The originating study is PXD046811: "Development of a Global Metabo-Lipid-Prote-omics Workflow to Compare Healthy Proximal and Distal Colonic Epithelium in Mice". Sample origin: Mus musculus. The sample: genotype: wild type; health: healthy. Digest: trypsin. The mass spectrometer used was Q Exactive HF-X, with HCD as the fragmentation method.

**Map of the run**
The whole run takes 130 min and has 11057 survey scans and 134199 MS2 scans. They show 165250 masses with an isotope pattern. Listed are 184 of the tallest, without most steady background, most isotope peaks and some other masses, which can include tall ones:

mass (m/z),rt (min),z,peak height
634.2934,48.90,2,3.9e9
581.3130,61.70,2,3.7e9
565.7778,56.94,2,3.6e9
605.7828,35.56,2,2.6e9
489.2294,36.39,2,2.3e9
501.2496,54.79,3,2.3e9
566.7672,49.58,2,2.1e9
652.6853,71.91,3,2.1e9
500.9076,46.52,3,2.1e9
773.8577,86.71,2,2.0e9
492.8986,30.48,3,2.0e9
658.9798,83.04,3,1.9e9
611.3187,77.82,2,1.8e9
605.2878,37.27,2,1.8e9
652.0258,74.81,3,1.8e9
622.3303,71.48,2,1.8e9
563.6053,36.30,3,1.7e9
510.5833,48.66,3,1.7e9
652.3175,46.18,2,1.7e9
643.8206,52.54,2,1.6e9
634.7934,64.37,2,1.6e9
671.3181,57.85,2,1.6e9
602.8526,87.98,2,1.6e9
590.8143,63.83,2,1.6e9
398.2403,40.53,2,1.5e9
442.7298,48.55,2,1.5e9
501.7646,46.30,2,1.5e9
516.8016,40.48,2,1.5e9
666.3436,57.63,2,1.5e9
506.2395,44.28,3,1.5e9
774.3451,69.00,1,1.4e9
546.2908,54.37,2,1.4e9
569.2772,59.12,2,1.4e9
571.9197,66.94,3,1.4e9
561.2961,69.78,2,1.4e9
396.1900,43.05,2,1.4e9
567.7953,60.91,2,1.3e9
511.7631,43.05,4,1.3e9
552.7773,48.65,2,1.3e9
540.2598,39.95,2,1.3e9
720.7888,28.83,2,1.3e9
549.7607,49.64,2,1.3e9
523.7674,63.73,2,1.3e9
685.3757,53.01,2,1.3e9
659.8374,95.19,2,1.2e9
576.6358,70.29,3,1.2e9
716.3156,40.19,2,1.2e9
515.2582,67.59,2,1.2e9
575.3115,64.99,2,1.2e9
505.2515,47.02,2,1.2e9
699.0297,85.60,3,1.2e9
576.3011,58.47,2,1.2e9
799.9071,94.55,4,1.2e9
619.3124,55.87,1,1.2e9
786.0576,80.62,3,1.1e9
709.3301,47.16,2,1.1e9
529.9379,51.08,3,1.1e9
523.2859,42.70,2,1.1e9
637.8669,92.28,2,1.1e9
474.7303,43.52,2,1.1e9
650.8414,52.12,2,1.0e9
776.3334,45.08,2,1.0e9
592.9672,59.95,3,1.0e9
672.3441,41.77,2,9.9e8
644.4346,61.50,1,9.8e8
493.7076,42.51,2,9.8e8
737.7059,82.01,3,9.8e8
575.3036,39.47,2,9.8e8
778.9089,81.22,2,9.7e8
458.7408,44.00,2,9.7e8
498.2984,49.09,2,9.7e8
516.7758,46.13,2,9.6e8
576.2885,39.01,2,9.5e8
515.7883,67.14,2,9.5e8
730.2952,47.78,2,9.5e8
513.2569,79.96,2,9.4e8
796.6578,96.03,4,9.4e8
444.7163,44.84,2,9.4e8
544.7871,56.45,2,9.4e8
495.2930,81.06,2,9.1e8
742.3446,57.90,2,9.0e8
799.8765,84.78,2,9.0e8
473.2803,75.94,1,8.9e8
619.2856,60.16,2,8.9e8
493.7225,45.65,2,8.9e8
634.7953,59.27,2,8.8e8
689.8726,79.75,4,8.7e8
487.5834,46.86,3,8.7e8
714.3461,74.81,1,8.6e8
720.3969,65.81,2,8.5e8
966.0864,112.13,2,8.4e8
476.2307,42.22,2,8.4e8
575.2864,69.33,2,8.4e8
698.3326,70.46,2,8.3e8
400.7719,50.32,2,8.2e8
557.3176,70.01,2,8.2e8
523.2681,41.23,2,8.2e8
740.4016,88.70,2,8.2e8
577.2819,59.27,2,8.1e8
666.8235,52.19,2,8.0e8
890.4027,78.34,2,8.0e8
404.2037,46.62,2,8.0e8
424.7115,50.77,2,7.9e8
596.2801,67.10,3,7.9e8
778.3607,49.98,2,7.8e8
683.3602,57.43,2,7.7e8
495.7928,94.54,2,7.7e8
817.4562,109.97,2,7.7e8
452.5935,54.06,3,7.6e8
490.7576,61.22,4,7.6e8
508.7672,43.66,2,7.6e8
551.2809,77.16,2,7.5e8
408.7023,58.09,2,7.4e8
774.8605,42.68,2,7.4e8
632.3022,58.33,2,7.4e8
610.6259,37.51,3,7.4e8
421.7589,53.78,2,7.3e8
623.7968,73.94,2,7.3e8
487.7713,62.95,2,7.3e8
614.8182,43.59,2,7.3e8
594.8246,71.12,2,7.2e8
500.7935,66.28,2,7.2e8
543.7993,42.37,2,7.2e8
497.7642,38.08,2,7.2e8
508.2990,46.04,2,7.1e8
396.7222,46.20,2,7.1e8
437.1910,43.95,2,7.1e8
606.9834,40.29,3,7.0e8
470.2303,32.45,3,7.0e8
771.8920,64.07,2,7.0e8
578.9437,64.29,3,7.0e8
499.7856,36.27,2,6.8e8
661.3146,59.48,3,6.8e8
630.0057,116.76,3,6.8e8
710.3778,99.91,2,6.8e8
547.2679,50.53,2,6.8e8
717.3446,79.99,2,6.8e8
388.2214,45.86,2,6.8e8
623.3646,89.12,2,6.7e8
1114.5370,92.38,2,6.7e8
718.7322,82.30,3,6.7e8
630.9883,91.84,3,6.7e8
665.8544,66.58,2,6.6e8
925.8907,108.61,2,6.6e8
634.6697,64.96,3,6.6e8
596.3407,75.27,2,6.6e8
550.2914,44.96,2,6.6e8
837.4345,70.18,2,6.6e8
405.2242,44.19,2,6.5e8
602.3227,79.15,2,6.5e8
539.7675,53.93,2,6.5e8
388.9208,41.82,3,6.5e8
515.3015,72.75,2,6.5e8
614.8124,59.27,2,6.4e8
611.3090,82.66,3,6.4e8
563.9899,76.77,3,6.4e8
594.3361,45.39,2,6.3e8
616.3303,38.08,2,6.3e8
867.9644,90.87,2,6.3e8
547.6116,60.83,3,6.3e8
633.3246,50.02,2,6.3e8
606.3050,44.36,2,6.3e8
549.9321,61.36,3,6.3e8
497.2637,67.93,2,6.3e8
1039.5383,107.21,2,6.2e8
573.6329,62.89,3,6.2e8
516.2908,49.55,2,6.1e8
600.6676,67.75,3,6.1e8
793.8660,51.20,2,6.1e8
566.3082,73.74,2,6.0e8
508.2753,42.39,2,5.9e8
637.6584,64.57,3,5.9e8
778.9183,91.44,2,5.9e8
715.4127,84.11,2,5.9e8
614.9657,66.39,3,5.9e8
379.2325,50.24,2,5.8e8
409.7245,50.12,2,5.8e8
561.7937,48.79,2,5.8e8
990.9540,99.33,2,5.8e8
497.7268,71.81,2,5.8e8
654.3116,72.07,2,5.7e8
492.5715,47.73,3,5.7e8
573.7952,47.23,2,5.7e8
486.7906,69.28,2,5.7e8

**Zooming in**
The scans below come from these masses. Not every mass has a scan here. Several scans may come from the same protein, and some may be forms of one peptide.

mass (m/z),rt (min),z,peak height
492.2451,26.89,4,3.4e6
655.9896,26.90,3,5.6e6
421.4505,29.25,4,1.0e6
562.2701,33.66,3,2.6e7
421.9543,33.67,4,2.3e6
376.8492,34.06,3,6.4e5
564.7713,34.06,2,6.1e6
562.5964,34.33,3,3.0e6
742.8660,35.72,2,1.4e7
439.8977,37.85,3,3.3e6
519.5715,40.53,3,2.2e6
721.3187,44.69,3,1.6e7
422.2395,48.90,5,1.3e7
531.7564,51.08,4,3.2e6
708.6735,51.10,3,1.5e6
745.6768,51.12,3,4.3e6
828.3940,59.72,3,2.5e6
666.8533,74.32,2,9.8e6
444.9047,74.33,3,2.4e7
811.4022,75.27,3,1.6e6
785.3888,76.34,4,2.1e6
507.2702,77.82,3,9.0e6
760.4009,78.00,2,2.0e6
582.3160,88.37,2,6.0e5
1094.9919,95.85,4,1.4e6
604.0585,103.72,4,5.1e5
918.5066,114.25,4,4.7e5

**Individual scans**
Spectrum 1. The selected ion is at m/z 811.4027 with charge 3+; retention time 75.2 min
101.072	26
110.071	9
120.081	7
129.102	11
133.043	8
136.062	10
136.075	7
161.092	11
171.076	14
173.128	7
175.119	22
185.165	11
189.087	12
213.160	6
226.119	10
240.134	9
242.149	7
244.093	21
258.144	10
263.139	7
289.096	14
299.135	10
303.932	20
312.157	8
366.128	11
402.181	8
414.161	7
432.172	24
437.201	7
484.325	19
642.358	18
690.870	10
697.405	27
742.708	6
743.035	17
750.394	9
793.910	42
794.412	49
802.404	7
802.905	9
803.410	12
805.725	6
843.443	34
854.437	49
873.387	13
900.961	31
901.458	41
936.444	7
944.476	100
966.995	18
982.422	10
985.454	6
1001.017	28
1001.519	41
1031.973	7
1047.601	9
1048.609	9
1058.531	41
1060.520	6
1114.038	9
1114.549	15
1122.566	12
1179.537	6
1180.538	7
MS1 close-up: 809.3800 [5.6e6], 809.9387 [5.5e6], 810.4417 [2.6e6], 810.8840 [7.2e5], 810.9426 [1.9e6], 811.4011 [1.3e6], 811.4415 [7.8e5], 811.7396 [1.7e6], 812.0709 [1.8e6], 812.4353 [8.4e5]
Top candidate: STQDLSDVSTDEVGIPLRNTER
Confidence: 0.90
Annotation: 101.07 = imm Q, 161.09 = a2, 171.08 = b2-H2O, 175.12 = y1, 189.09 = b2, 244.09 = int(QD), 299.14 = b3-H2O, 414.16 = b4-H2O, 432.17 = b4, 642.36 = y11++, 690.87 = y12-H2O++, 750.39 = y13++, 793.91 = y14++, 794.41 = y14++ iso1, 805.73 = prec-NH3+++, 843.44 = y15++, 900.96 = y16++, 901.46 = y16++ iso1, 944.48 = y17++, 1001.02 = y18++, 1001.52 = y18++ iso1, 1058.53 = y19++, 1114.04 = y20-NH3++, 1114.55 = y20-NH3++ iso1, 1122.57 = y20++

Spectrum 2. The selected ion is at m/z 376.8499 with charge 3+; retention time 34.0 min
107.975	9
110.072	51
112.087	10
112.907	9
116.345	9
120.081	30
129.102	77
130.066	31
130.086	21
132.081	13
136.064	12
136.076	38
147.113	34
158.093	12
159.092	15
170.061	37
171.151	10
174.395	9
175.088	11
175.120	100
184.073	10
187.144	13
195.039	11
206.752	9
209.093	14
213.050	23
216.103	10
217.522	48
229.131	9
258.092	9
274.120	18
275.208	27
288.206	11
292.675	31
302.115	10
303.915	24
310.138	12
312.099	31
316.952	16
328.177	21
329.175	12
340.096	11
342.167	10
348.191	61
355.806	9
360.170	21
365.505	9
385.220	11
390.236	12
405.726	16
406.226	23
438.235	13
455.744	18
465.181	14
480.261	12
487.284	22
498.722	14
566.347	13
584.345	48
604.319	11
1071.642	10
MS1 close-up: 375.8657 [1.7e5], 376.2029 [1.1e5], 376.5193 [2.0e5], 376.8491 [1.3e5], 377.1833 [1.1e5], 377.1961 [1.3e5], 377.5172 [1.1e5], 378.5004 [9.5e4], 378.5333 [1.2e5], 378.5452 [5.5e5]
Top candidate: NDWEPPDKK
Confidence: 0.99
Annotation: 129.10 = y1-H2O, 130.09 = y1-NH3, 147.11 = y1, 159.09 = imm W, 213.05 = b2-NH3, 275.21 = y2, 292.68 = y5++, 310.14 = int(PPD), 348.19 = y6-H2O++, 390.24 = y3, 438.24 = int(PPDK), 487.28 = y4, 584.35 = y5

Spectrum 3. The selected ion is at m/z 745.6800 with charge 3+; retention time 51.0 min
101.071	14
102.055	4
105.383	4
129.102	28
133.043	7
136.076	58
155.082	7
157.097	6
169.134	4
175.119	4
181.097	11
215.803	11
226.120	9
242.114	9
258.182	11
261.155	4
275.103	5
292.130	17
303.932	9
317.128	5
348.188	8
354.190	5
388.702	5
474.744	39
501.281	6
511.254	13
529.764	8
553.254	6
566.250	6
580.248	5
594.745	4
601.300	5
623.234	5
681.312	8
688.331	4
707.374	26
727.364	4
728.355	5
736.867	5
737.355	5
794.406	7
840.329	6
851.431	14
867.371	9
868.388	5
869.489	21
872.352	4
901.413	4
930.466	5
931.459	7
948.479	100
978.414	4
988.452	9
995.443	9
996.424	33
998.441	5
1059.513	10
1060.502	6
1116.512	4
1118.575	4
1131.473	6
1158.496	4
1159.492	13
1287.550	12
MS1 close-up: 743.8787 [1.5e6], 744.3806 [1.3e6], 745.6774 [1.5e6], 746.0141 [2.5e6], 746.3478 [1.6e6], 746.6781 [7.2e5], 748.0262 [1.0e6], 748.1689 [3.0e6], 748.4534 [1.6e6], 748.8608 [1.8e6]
Top candidate: GVC(cam)VHQN(deam)AEYQPGSPVYSNK
Confidence: 0.95
Annotation: 101.07 = imm Q, 102.06 = imm E, 129.10 = a2, 133.04 = imm C(cam), 136.08 = imm Y, 155.08 = int(PG), 157.10 = b2, 226.12 = int(QP), 242.11 = int(PGS), 261.16 = y2, 292.13 = int(YQ), 317.13 = b3, 348.19 = y3, 354.19 = y6++, 388.70 = y7-H2O++, 474.74 = y9++, 511.25 = y4, 529.76 = y10-H2O++, 553.25 = b5, 580.25 = b10++, 601.30 = int(PGSPVY), 681.31 = b6, 707.37 = y6, 794.41 = y7, 851.43 = y8, 867.37 = b8, 901.41 = y16-H2O++, 930.47 = y9-H2O, 931.46 = y9-NH3, 948.48 = y9, 978.41 = b9-H2O, 996.42 = b9, 1059.51 = y10-NH3, 1159.49 = b10, 1287.55 = b11

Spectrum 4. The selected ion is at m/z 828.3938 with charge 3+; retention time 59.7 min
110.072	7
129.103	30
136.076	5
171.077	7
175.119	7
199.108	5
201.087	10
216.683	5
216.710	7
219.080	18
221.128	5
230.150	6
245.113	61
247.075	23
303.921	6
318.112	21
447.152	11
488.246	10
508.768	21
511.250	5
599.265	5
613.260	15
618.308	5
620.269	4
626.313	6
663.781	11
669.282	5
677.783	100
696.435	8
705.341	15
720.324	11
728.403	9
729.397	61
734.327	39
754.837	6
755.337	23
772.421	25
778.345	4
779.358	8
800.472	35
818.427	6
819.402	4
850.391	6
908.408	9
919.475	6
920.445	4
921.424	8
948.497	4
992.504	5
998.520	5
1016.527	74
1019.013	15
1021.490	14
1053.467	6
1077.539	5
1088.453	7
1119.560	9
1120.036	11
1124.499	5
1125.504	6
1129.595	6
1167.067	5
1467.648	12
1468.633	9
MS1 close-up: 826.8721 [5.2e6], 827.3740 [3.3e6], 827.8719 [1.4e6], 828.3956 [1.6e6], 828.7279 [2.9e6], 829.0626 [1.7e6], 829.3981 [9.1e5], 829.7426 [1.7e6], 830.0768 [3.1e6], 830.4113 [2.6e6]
Top candidate: DMAEPAKETDHEIPTISGSTKPE
Confidence: 0.99
Annotation: 110.07 = imm H, 199.11 = int(PT), 201.09 = int(AE), 219.08 = a2, 230.15 = int(TK), 245.11 = y2, 247.08 = b2, 318.11 = b3, 447.15 = b4, 508.77 = y10++, 613.26 = b11++, 618.31 = y6, 677.78 = b12++, 705.34 = y7, 734.33 = b13++, 818.43 = y8, 919.48 = y9, 998.52 = y10-H2O, 1016.53 = y10, 1019.01 = y19++, 1088.45 = b10, 1120.04 = b21++, 1467.65 = b13

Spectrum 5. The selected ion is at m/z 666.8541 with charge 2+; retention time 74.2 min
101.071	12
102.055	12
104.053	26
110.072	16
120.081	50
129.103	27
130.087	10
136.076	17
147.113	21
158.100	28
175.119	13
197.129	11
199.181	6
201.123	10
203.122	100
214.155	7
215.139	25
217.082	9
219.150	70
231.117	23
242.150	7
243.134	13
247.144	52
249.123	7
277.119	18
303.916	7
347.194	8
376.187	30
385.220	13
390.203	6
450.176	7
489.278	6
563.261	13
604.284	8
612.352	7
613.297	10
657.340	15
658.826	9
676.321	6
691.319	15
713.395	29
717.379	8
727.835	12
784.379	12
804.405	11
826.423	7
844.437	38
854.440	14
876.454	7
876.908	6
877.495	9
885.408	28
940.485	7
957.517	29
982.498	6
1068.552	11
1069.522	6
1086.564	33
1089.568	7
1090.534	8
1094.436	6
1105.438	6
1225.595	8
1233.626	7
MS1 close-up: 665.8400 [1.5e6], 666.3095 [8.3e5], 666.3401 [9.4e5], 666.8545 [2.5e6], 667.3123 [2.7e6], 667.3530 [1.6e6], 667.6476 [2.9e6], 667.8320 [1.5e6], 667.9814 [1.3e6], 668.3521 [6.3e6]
Top candidate: VFELMTNLHTK
Confidence: 0.99
Annotation: 102.06 = imm E, 104.05 = imm M, 110.07 = imm H, 120.08 = imm F, 129.10 = y1-H2O, 130.09 = y1-NH3, 147.11 = y1, 215.14 = int(EL-CO), 219.15 = a2, 243.13 = int(EL), 247.14 = b2, 249.12 = int(FE-CO), 277.12 = int(FE), 376.19 = b3, 385.22 = y3, 390.20 = int(FEL), 612.35 = y5, 713.40 = y6, 826.42 = y7-H2O, 844.44 = y7, 940.49 = y8-NH3, 957.52 = y8, 1068.55 = y9-H2O, 1086.56 = y9, 1233.63 = y10

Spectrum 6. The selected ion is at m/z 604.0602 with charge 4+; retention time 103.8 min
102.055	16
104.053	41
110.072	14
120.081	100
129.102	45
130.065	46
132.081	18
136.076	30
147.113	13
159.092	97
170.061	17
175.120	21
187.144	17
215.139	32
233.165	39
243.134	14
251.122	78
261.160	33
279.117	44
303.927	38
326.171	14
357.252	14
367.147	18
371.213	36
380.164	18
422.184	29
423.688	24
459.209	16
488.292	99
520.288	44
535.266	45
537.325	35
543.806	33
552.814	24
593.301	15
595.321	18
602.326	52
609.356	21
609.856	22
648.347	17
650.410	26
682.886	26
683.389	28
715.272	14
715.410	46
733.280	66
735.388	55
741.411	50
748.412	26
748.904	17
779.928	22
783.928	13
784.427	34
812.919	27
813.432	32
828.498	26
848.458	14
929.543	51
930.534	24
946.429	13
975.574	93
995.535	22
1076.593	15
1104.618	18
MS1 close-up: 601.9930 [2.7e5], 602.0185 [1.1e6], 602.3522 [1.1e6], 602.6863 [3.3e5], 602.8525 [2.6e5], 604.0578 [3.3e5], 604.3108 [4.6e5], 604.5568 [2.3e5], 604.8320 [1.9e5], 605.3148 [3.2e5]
Top candidate: C(cam)TSSPAEIAMFLEPLDLPHKR selected as M+1
Confidence: 0.99
Annotation: 102.06 = imm E, 104.05 = imm M, 110.07 = imm H, 120.08 = imm F, 175.12 = y1, 326.17 = int(PLD), 488.29 = y8++, 537.33 = y4, 543.81 = y9-H2O++, 552.81 = y9++, 609.36 = y10++, 609.86 = y10++ iso1, 650.41 = y5, 682.89 = y11++, 683.39 = y11++ iso1, 715.27 = b7-H2O, 733.28 = b7, 748.41 = y12++, 783.93 = y13++, 784.43 = y13++ iso1, 975.57 = y8, 1104.62 = y9

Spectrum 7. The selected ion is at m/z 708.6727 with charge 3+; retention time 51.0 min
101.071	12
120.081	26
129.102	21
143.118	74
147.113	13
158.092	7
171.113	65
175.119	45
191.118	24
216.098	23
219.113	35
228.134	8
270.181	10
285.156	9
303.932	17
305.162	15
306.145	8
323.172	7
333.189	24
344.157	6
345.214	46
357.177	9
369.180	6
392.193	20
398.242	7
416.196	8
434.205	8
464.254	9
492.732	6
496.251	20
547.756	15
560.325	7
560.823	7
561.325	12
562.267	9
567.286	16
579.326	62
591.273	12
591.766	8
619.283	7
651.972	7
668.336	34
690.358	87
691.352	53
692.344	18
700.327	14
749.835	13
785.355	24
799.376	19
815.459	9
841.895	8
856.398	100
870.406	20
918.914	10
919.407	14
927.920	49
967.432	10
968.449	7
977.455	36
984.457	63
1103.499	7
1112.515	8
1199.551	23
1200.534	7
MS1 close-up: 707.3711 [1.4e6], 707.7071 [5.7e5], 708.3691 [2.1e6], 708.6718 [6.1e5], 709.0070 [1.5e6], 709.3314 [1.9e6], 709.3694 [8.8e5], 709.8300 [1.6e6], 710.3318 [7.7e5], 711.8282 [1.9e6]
Top candidate: AVVN(deam)GLASGNHGPDKDMDPTK
Confidence: 0.99
Annotation: 129.10 = y1-H2O, 143.12 = a2, 147.11 = y1, 171.11 = b2, 216.10 = int(ASG), 270.18 = b3, 345.21 = y3, 357.18 = int(N(deam)GLA), 651.97 = y19+++, 749.84 = y14++, 785.36 = y15++, 841.90 = y16++, 870.41 = y17++, 918.91 = y18-H2O++, 919.41 = y18-NH3++, 927.92 = y18++, 968.45 = y19-H2O++, 977.46 = y19++, 1103.50 = y10

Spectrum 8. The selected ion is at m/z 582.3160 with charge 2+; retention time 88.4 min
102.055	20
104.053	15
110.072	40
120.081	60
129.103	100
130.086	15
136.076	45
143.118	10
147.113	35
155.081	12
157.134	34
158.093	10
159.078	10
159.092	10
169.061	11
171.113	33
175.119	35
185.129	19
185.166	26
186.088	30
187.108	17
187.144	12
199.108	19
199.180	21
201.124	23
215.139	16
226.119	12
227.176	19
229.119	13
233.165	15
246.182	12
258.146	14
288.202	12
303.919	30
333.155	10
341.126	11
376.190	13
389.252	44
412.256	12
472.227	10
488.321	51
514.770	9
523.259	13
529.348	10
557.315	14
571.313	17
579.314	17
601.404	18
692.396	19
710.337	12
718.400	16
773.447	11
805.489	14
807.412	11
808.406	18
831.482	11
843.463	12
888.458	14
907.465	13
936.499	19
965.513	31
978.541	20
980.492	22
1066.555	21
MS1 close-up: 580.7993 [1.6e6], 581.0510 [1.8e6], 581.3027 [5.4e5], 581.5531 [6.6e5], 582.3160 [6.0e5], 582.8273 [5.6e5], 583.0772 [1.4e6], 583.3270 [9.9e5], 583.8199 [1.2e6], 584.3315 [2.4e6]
Top candidate: PTC(cam)LLGFEVK
Confidence: 0.90
Annotation: 102.06 = imm E, 120.08 = imm F, 129.10 = y1-H2O, 130.09 = y1-NH3, 147.11 = y1, 171.11 = a2, 199.11 = b2, 246.18 = y2, 341.13 = b3-H2O, 472.23 = b4, 579.31 = y5, 692.40 = y6, 805.49 = y7, 965.51 = y8, 1066.56 = y9

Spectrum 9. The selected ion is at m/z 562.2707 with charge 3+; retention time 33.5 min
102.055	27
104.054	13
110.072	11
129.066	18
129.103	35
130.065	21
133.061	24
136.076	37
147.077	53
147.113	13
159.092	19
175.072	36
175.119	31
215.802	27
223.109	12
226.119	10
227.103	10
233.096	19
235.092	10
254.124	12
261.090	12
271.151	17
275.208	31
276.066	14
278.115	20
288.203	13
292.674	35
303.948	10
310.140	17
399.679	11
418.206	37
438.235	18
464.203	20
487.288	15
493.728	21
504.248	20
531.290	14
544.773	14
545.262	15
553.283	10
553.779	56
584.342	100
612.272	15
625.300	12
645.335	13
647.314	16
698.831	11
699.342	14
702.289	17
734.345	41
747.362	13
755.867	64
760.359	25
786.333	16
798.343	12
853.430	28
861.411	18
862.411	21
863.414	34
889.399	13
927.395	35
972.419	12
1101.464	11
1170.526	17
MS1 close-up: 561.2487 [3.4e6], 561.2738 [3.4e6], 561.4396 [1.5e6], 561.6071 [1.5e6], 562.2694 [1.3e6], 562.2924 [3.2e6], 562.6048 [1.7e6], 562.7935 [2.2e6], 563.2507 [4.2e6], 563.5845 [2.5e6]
Relative to scan 2, this peptide measures about 556.26 Da heavier. The peaks in common include that scan's y1, y2, y4, y5 and y5++.
Top candidate: SSPERNDWEPPDKK
Confidence: 0.99
Annotation: 102.06 = imm E, 129.10 = y1-H2O, 147.08 = a2, 147.11 = y1, 159.09 = imm W, 175.07 = b2, 275.21 = y2, 292.67 = y5++, 310.14 = int(PPD), 438.24 = int(PPDK), 487.29 = y4, 504.25 = y12+++, 584.34 = y5, 612.27 = int(PERND), 698.83 = y11-NH3++, 747.36 = y12-NH3++, 755.87 = y12++, 786.33 = b7, 972.42 = b8, 1101.46 = b9
Apparently also in the isolation window: DC(cam)NKPSPEDNIQDR (3+, m/z 563.25): 175.12 = y1, 276.07 = b2, 418.21 = y3, 531.29 = y4, 645.34 = y5, 702.29 = b6, 760.36 = y6, 889.40 = y7

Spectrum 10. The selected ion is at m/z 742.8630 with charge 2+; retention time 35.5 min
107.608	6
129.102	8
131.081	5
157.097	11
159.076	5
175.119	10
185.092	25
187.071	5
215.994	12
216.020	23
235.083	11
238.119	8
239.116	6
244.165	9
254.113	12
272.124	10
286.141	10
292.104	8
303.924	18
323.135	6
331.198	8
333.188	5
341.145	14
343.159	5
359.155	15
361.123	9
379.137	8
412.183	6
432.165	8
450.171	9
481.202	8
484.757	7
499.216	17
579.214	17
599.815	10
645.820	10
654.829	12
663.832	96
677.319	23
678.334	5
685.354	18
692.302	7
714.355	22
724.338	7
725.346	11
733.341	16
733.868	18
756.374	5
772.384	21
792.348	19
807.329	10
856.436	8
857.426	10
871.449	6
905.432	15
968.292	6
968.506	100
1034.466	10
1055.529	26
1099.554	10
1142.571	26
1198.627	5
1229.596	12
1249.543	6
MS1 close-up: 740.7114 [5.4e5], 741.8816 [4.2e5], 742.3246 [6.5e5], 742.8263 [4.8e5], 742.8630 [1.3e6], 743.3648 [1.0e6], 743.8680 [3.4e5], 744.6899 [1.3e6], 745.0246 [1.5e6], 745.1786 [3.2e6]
Top candidate: GTPSSSPVSPQESPK
Confidence: 0.99
Annotation: 129.10 = y1-H2O, 131.08 = a2, 157.10 = int(PS-CO), 159.08 = b2, 185.09 = int(PS), 238.12 = b3-H2O, 244.17 = y2, 254.11 = int(PSS-H2O), 272.12 = int(PSS), 286.14 = int(TPS), 331.20 = y3, 343.16 = b4, 359.16 = int(PSSS), 412.18 = b5-H2O, 484.76 = y9++, 499.22 = b6-H2O, 654.83 = y13-H2O++, 663.83 = y13++, 685.35 = y6, 714.36 = y14++, 772.38 = y7, 871.45 = y8, 968.51 = y9, 1055.53 = y10, 1142.57 = y11, 1229.60 = y12

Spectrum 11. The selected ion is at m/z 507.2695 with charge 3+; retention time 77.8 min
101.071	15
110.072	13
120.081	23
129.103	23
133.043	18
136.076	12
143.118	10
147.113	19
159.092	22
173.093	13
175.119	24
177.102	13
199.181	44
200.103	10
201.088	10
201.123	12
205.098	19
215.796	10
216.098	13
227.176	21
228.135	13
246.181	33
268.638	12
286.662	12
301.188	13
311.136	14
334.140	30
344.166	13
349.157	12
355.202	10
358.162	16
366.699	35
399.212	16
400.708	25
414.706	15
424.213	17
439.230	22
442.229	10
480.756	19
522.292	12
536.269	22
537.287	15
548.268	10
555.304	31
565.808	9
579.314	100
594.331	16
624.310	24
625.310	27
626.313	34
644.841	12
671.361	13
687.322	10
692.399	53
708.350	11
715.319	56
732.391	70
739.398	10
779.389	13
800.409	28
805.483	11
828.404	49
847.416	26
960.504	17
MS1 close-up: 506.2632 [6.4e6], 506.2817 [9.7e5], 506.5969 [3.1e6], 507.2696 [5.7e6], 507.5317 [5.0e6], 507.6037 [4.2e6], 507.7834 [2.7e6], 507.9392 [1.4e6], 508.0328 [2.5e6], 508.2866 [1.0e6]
Compared with scan 8, this peptide measures about 356.17 Da heavier. Shared peaks include scan 8's y1, y2, y5, y6 and y7. Shifted by that mass: that scan's b4 to 828.40 (b7 here).
Top candidate: AERPTC(cam)LLGFEVK
Confidence: 0.99
Annotation: 120.08 = imm F, 129.10 = y1-H2O, 133.04 = imm C(cam), 147.11 = y1, 173.09 = a2, 201.09 = b2, 246.18 = y2, 334.14 = int(GFE), 349.16 = b6-H2O++, 358.16 = b6++, 414.71 = b7++, 522.29 = y4, 579.31 = y5, 687.32 = a6, 692.40 = y6, 715.32 = b6, 800.41 = a7, 805.48 = y7, 828.40 = b7
Apparently also in the isolation window: LLEAQIATGGIIDPVHSHR (4+, m/z 507.53): 175.12 = y1, 227.18 = b2, 399.21 = y3, 536.27 = y4, 732.39 = y6, 847.42 = y7, 960.50 = y8

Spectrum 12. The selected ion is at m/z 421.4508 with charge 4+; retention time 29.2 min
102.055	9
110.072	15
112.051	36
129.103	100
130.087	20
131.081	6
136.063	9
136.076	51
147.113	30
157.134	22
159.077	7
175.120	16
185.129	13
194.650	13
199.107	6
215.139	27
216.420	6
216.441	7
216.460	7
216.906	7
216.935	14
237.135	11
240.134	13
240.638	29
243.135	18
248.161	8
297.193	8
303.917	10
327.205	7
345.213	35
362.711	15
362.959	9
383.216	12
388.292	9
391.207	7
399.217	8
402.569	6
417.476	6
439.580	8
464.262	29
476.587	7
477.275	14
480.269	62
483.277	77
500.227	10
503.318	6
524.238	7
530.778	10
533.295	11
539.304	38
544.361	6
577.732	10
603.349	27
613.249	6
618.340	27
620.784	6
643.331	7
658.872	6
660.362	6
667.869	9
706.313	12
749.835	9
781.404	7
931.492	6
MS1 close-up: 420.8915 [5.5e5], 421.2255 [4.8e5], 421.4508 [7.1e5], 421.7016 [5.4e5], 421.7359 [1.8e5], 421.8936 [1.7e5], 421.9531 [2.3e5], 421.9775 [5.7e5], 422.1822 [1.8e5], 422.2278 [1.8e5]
Compared with scan 7, the neutral mass is about 441.22 Da lighter. Shared peaks include scan 7's y1, y3 and y14++.
Top candidate: LASGNHGPDKDMDPTK
Confidence: 0.90
Annotation: 110.07 = imm H, 129.10 = y1-H2O, 130.09 = y1-NH3, 147.11 = y1, 157.13 = a2, 185.13 = b2, 248.16 = y2, 327.21 = y3-H2O, 345.21 = y3, 500.23 = y14+++, 620.78 = y11++, 706.31 = y6, 749.84 = y14++

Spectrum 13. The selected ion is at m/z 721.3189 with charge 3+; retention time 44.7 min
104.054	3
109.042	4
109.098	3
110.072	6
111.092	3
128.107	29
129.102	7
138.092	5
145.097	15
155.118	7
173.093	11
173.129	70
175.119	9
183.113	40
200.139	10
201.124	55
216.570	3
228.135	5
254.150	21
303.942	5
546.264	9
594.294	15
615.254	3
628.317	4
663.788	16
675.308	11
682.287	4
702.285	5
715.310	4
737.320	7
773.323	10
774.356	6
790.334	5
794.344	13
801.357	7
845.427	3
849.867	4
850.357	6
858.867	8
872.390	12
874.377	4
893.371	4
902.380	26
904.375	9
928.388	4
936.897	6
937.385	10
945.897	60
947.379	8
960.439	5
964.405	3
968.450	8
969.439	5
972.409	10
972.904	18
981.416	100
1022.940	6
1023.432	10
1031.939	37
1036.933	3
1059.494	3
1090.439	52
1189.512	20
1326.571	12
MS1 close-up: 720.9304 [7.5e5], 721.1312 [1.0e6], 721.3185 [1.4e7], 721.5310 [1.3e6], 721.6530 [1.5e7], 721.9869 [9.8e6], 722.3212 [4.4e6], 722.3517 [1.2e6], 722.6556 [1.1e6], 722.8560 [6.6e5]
Top candidate: VTASSENFHVGENDENQER
Confidence: 0.99
Annotation: 110.07 = imm H, 145.10 = int(TA-CO), 173.09 = int(TA), 173.13 = a2, 175.12 = y1, 183.11 = b2-H2O, 201.12 = b2, 254.15 = b3-H2O, 546.26 = y4, 663.79 = y11++, 675.31 = y5, 715.31 = prec-H2O+++, 737.32 = y12++, 790.33 = y6, 794.34 = y13++, 849.87 = y14-H2O++, 850.36 = y14-NH3++, 858.87 = y14++, 893.37 = y15-H2O++, 902.38 = y15++, 904.38 = y7, 936.90 = y16-H2O++, 937.39 = y16-NH3++, 945.90 = y16++, 972.41 = y17-H2O++, 972.90 = y17-NH3++, 981.42 = y17++, 1022.94 = y18-H2O++, 1023.43 = y18-NH3++, 1031.94 = y18++, 1090.44 = y9, 1189.51 = y10, 1326.57 = y11

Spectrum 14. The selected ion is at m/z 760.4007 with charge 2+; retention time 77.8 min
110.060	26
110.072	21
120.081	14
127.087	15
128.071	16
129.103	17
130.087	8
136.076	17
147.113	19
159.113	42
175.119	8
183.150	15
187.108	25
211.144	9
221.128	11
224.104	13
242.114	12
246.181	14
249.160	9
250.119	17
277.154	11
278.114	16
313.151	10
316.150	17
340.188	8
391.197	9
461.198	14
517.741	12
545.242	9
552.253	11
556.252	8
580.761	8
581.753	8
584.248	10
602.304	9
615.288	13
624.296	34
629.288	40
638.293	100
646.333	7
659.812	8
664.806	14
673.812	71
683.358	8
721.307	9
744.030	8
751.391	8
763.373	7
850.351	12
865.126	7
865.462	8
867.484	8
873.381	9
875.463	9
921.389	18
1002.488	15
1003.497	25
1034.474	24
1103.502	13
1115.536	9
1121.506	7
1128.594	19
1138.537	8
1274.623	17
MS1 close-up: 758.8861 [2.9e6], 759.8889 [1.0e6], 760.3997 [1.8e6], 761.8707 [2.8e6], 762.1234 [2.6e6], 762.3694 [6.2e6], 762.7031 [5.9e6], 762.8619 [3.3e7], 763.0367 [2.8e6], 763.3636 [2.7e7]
Top candidate: AERPTC(cam)LLGFEVK
Confidence: 0.60
Annotation: 120.08 = imm F, 129.10 = y1-H2O, 130.09 = y1-NH3, 147.11 = y1, 246.18 = y2, 629.29 = b11-NH3++, 751.39 = prec-H2O++, 1274.62 = b11

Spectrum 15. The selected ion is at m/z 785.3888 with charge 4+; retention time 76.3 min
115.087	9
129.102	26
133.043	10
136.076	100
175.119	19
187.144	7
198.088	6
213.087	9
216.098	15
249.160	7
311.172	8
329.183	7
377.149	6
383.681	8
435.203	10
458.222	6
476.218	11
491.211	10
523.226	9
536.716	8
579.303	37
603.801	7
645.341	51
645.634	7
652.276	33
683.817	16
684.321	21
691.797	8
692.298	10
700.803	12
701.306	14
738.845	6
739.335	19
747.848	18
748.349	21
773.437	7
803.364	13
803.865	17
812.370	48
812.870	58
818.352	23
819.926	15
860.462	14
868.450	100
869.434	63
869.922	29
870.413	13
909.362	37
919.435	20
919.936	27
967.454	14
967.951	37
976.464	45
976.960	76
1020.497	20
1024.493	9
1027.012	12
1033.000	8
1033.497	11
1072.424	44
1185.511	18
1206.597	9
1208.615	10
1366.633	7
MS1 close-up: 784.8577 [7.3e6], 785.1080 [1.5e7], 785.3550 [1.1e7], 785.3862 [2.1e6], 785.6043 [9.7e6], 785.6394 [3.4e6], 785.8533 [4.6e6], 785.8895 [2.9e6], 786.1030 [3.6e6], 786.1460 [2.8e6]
Top candidate: MSSAVSPTPDITSEPPGYIYSSNFHAVKR
Confidence: 0.90
Annotation: 136.08 = imm Y, 175.12 = y1, 377.15 = b4, 476.22 = b5, 579.30 = y15+++, 819.93 = y14++, 868.45 = y15++, 1027.01 = y18++, 1208.62 = y10
Apparently also in the isolation window: KAYC(cam)EPC(cam)YINTLEQC(cam)SVC(cam)SKPIMER (4+, m/z 784.86): 435.20 = y3, 645.34 = y5, 652.28 = b5, 773.44 = y6, 860.46 = y7, 909.36 = b7, 1020.50 = y8, 1072.42 = b8, 1185.51 = b9, 1206.60 = y10, 1366.63 = y11

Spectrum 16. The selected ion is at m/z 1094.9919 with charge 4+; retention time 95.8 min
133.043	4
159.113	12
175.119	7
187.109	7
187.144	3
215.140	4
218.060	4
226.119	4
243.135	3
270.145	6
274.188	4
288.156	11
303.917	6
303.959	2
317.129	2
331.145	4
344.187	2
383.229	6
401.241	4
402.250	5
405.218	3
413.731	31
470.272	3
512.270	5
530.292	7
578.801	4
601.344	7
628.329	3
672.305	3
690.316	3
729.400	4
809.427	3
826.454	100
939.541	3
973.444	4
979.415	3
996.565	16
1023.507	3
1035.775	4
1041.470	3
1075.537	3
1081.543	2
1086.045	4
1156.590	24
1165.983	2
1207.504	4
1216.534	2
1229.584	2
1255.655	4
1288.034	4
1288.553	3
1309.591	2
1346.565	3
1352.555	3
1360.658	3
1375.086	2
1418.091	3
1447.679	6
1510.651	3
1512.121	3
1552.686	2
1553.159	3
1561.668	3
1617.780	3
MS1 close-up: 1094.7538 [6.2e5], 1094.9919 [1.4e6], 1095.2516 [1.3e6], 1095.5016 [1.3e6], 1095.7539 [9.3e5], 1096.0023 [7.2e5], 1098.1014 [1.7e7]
Top candidate: SVTLEC(cam)PDGSELSHTYTHIESC(cam)LC(cam)QDTVC(cam)GLPQAQQVR selected as M+1
Confidence: 0.40
Competing matches: SVTLEC(cam)PDGSELSHTYTHIESC(cam)LC(cam)Q(deam)DTVC(cam)GLPQAQQVR (prob. 0.30)
Annotation under the best match: 133.04 = imm C(cam), 159.11 = a2, 175.12 = y1, 187.11 = b2, 187.14 = int(TL-CO), 215.14 = int(TL), 218.06 = int(C(cam)G), 226.12 = int(PQ), 243.14 = int(LE), 270.15 = b3-H2O, 274.19 = y2, 288.16 = b3, 317.13 = int(VC(cam)G), 331.15 = int(C(cam)GL), 383.23 = b4-H2O, 401.24 = b4, 402.25 = y3, 405.22 = y7-NH3++, 413.73 = y7++, 470.27 = y8++, 512.27 = b5-H2O, 530.29 = b5, 578.80 = y10++, 601.34 = y5, 628.33 = y11++, 672.31 = b18+++, 690.32 = b6, 729.40 = y6, 809.43 = y7-NH3, 826.45 = y7, 939.54 = y8, 996.57 = y9, 1156.59 = y10, 1216.53 = b32+++, 1255.66 = y11, 1510.65 = b26++

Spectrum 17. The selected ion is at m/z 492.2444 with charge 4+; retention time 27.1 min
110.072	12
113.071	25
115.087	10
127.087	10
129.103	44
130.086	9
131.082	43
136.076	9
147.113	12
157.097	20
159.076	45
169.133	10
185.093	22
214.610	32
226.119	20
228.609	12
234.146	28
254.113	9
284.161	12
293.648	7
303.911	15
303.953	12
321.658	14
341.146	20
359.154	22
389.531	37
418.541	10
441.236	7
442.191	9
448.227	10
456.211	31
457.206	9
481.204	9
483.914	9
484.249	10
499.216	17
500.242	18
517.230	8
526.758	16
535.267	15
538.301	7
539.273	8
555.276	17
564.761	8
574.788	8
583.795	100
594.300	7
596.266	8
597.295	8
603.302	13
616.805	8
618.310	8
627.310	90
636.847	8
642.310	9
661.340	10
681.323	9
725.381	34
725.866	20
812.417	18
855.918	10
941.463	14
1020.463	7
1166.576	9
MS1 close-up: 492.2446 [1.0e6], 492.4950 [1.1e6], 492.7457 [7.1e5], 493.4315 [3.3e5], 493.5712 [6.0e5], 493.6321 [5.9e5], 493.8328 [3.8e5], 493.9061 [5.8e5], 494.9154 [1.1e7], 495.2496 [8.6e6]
Compared with scan 10, this peptide measures about 481.24 Da heavier. Shared peaks include scan 10's b2. Moved by the same mass: that scan's y3 to 812.42 (y7 here), y6 to 1166.58 (y10 here).
Top candidate: GTPSSSPVSPQESPKHESK
Confidence: 0.99
Annotation: 110.07 = imm H, 129.10 = y1-H2O, 130.09 = y1-NH3, 131.08 = a2, 147.11 = y1, 157.10 = int(PS-CO), 159.08 = b2, 185.09 = int(PS), 226.12 = int(PQ), 234.15 = y2, 284.16 = int(SPV), 359.15 = int(PSSS), 389.53 = y10+++, 418.54 = y11+++, 442.19 = int(SPQE), 456.21 = int(PSSSP), 483.91 = y13+++, 484.25 = y13+++ iso1, 499.22 = b6-H2O, 500.24 = y4, 517.23 = b6, 526.76 = y9-NH3++, 535.27 = y9++, 555.28 = int(PSSSPV), 574.79 = y10-H2O++, 583.80 = y10++, 596.27 = b7-H2O, 603.30 = y17+++, 618.31 = y11-H2O++, 627.31 = y11++, 725.38 = y6, 812.42 = y7, 855.92 = y16++, 941.46 = y8, 1166.58 = y10

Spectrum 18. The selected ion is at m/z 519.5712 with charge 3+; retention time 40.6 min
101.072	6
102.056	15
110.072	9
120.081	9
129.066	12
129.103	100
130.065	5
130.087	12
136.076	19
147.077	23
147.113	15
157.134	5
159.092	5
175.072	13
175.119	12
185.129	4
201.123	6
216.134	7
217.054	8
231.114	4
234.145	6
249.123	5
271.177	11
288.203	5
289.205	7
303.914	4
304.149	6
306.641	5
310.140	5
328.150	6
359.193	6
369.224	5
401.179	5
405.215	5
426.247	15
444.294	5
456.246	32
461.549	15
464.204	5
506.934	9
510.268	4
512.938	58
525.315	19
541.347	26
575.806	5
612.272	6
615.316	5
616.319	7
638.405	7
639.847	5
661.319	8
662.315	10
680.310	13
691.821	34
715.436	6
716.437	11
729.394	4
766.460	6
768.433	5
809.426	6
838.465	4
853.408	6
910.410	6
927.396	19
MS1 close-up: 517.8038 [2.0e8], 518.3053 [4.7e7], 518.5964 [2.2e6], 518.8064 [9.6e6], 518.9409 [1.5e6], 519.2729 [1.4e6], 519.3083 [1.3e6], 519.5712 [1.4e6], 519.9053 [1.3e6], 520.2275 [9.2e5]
Relative to scan 9, the neutral mass is about 128.10 Da lighter. Recurring here: that scan's b2 and y1. Shifted by that mass, divided by the ion's charge: scan 9's y4 to 359.19 (y3 here), y5 to 456.25 (y4 here), y12++ to 691.82 (y11++ here), y12+++ to 461.55 (y11+++ here).
Top candidate: SSPERNDWEPPDK
Confidence: 0.90
Annotation: 102.06 = imm E, 129.10 = y1-H2O, 130.09 = y1-NH3, 147.08 = a2, 147.11 = y1, 159.09 = imm W, 175.07 = b2, 359.19 = y3, 456.25 = y4, 461.55 = y11+++, 691.82 = y11++

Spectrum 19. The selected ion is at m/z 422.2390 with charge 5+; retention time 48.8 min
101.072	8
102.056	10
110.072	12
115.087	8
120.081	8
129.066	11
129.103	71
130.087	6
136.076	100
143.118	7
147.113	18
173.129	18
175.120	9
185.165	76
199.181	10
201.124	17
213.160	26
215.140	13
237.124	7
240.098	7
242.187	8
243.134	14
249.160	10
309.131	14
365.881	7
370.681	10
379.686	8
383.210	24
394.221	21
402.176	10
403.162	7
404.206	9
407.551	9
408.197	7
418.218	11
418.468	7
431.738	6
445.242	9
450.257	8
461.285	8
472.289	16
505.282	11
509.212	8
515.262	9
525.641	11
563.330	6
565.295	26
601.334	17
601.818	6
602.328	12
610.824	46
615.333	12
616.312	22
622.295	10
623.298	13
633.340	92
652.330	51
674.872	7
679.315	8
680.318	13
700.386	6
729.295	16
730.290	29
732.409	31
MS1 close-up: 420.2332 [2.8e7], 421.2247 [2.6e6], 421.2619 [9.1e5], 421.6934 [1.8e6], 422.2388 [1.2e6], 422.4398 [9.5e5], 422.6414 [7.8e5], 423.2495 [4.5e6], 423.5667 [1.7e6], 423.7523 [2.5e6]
Top candidate: QQYIILKPGEIHKNPSNK
Confidence: 0.90
Annotation: 101.07 = a1, 102.06 = imm E, 110.07 = imm H, 129.10 = y1-H2O, 130.09 = y1-NH3, 136.08 = imm Y, 147.11 = y1, 240.10 = b2-NH3, 402.18 = b3-H2O, 403.16 = b3-NH3, 404.21 = y7-NH3++, 407.55 = y11+++, 445.24 = y4, 515.26 = b4-H2O, 525.64 = y14+++, 563.33 = y15+++, 601.82 = y11-H2O++, 610.82 = y11++, 674.87 = y12++

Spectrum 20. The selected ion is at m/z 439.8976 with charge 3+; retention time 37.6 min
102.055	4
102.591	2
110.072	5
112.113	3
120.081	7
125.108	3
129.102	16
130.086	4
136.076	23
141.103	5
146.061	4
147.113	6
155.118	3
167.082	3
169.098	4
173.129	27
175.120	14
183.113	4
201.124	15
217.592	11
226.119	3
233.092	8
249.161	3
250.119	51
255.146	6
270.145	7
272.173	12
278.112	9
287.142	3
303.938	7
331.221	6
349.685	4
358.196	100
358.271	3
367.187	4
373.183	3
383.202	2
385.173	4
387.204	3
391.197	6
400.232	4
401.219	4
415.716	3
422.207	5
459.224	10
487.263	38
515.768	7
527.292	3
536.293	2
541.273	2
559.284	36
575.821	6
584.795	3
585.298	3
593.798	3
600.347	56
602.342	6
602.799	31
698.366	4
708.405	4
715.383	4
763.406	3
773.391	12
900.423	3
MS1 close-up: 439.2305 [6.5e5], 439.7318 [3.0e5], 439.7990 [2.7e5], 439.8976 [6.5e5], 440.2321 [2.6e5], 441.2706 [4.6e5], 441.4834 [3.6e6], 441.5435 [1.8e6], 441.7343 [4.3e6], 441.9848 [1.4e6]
Top candidate: LSSLSDPASERR
Confidence: 0.99
Annotation: 102.06 = imm E, 141.10 = int(PA-CO), 169.10 = int(PA), 173.13 = a2, 175.12 = y1, 183.11 = b2-H2O, 201.12 = b2, 270.15 = b3-H2O, 331.22 = y2, 349.69 = y6-NH3++, 358.20 = y6++, 373.18 = int(SER), 385.17 = int(PASE), 459.22 = y8++, 515.77 = y9++, 541.27 = int(PASER), 559.28 = y10++, 593.80 = y11-H2O++, 602.80 = y11++, 698.37 = y6-NH3, 715.38 = y6, 900.42 = y8-NH3
Apparently also in the isolation window: NYLSQPR (2+, m/z 439.23): 272.17 = y2, 278.11 = b2, 391.20 = b3, 400.23 = y3, 487.26 = y4, 600.35 = y5, 763.41 = y6

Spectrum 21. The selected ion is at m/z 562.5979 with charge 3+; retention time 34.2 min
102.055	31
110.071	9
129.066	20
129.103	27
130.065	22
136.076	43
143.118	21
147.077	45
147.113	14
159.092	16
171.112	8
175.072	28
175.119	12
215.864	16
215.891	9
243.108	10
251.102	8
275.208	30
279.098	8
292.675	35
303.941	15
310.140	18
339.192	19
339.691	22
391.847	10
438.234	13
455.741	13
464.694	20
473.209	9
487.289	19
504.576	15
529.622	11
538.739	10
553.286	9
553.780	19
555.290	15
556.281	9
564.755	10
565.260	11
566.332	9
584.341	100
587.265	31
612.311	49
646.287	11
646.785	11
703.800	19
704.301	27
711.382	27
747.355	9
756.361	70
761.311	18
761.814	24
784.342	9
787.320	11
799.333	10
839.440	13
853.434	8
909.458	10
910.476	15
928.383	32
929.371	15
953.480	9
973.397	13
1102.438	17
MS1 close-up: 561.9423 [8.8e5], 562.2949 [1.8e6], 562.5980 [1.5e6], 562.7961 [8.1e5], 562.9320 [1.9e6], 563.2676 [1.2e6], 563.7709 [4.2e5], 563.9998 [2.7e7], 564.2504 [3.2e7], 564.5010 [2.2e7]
Compared with scan 9, the neutral mass is about 0.98 Da heavier. Shared peaks include scan 9's b2, y1, y2, y4, y5 and y5++. Shifted by that mass, divided by the ion's charge: scan 9's b7 to 787.32, b8 to 973.40, b9 to 1102.44, y12++ to 756.36, y12+++ to 504.58.
Top candidate: SSPERN(deam)DWEPPDKK
Confidence: 0.95
Annotation: 102.06 = imm E, 129.10 = y1-H2O, 147.08 = a2, 147.11 = y1, 159.09 = imm W, 175.07 = b2, 275.21 = y2, 292.68 = y5++, 310.14 = int(PPD), 438.23 = int(PPDK), 487.29 = y4, 504.58 = y12+++, 565.26 = y9++, 566.33 = y5-H2O, 584.34 = y5, 747.36 = y12-H2O++, 756.36 = y12++, 787.32 = b7, 799.33 = int(PERN(deam)DW), 973.40 = b8, 1102.44 = b9

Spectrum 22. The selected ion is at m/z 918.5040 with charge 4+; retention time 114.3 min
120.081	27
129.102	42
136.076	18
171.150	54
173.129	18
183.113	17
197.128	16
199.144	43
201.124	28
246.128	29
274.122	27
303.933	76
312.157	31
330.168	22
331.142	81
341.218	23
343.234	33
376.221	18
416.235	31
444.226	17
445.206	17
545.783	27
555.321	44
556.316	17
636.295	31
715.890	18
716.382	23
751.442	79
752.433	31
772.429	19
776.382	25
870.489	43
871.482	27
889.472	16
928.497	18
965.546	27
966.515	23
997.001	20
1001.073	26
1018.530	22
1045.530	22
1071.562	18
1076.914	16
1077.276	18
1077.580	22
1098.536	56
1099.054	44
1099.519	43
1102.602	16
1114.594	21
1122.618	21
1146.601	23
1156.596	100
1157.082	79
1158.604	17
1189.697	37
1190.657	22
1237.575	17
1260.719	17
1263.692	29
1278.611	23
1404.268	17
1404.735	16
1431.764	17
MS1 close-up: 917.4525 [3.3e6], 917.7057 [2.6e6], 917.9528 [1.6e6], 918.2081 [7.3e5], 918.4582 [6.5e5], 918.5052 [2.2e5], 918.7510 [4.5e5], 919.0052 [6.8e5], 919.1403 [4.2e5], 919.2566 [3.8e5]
Top candidate: ISELDAFLKEPALNEANLSNLKAPLDIPVPDPVK
Confidence: 0.90
Annotation: 120.08 = imm F, 129.10 = y1-H2O, 173.13 = a2, 183.11 = b2-H2O, 201.12 = b2, 312.16 = b3-H2O, 330.17 = b3, 343.23 = y3, 376.22 = y7++, 555.32 = y5, 751.44 = y7, 776.38 = b7, 889.47 = b8, 965.55 = y18++, 1001.07 = y19++, 1076.91 = y30+++, 1114.59 = y31+++, 1122.62 = y21++, 1146.60 = b10, 1189.70 = y11, 1260.72 = y12, 1404.27 = b26++

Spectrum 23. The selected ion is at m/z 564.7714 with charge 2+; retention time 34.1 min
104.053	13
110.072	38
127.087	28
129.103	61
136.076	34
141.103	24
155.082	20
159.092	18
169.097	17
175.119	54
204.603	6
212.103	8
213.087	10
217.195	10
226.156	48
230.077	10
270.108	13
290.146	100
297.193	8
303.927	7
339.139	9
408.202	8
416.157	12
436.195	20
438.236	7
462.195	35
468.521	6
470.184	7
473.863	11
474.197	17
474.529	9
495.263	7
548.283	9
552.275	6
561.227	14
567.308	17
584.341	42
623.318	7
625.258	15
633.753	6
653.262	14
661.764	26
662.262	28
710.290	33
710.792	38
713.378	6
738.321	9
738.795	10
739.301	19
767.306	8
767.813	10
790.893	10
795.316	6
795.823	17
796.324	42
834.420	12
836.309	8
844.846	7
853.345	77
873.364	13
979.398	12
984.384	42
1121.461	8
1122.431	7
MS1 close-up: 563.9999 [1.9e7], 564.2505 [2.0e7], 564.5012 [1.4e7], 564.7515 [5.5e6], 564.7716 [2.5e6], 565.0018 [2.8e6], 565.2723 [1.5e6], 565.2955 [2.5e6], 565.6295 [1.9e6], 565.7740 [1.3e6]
Compared with scan 9, the neutral mass is about 556.26 Da lighter. Shared peaks include scan 9's y5. Shifted by that mass: scan 9's b7 to 230.08 (b2 here), b8 to 416.16 (b3 here).
Top candidate: NDWEPPDKK
Confidence: 0.90
Annotation: 129.10 = y1-H2O, 159.09 = imm W, 230.08 = b2, 416.16 = b3, 567.31 = y5-NH3, 584.34 = y5, 713.38 = y6, 739.30 = b6
Apparently also in the isolation window: APKPDGPGGGPGGSHMGGNYGDDR (4+, m/z 564.00): 169.10 = b2, 175.12 = y1, 290.15 = y2, 297.19 = b3, 462.20 = y4, 625.26 = y5, 796.32 = y7, 853.35 = y8, 984.38 = y9

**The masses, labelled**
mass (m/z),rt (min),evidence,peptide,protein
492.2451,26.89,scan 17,GTPSSSPVSPQESPKHESK,Sorbs1
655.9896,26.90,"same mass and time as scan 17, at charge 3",GTPSSSPVSPQESPKHESK,Sorbs1
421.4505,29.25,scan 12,LASGNHGPDKDMDPTK,Sorbs1
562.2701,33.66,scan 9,SSPERNDWEPPDKK,a variant or close relative of Sorbs1
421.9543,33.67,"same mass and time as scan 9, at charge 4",SSPERNDWEPPDKK,a variant or close relative of Sorbs1
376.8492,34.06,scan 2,NDWEPPDKK,a variant or close relative of Sorbs1
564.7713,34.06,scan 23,NDWEPPDKK,a variant or close relative of Sorbs1
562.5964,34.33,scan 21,SSPERN(deam)DWEPPDKK,a variant or close relative of Sorbs1
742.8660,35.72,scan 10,GTPSSSPVSPQESPK,Sorbs1
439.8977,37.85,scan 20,LSSLSDPASERR,a variant or close relative of Sorbs1
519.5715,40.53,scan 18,SSPERNDWEPPDK,a variant or close relative of Sorbs1
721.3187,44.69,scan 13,VTASSENFHVGENDENQER,Slc6a14
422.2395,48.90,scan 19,QQYIILKPGEIHKNPSNK,Muc2
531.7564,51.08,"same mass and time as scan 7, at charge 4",AVVN(deam)GLASGNHGPDKDMDPTK,Sorbs1
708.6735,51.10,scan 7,AVVN(deam)GLASGNHGPDKDMDPTK,Sorbs1
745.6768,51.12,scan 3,GVC(cam)VHQN(deam)AEYQPGSPVYSNK,Muc2
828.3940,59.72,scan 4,DMAEPAKETDHEIPTISGSTKPE,Slc6a14
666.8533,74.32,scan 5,VFELMTNLHTK,Psme1
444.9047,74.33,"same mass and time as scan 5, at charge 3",VFELMTNLHTK,Psme1
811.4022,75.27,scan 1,STQDLSDVSTDEVGIPLRNTER,a variant or close relative of Sorbs1
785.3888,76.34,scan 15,MSSAVSPTPDITSEPPGYIYSSNFHAVKR,a variant or close relative of Sorbs1
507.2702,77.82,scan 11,AERPTC(cam)LLGFEVK,Muc2
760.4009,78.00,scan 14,AERPTC(cam)LLGFEVK (uncertain),"Muc2, if the peptide is right"
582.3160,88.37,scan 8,PTC(cam)LLGFEVK,Muc2
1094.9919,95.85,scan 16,SVTLEC(cam)PDGSELSHTYTHIESC(cam)LC(cam)QDTVC(cam)GLPQAQQVR selected as M+1 (only a guess),"Muc2, if the peptide is right"
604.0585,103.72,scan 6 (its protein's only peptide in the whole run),C(cam)TSSPAEIAMFLEPLDLPHKR selected as M+1,Senp8 (rests on one peptide)
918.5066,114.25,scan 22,ISELDAFLKEPALNEANLSNLKAPLDIPVPDPVK,Psme1

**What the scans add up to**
- Scans 1, 2, 7, 9, 10, 12, 15, 17, 18, 20, 21 and 23: 10 peptides of Sorbin and SH3 domain-containing protein 1 (Sorbs1, Q62417) or of its close relatives.
- Scans 3, 8, 11 and 19: 4 peptides of Mucin-2 (Muc2, Q80Z19). These scans cover residues 4290-4302, 4320-4339 and 4398-4415 of its 4576 residues. Scans 14 and 16 may belong here too.
- Scans 4 and 13: 2 peptides of Sodium- and chloride-dependent neutral and basic amino acid transporter B(0+) (Slc6a14, Q9JMA9). These scans cover residues 18-36 and 616-638 of its 638 residues.
- Scans 5 and 22: 2 peptides of Proteasome activator complex subunit 1 (Psme1, P97371). These scans cover residues 37-70 and 156-166 of its 249 residues.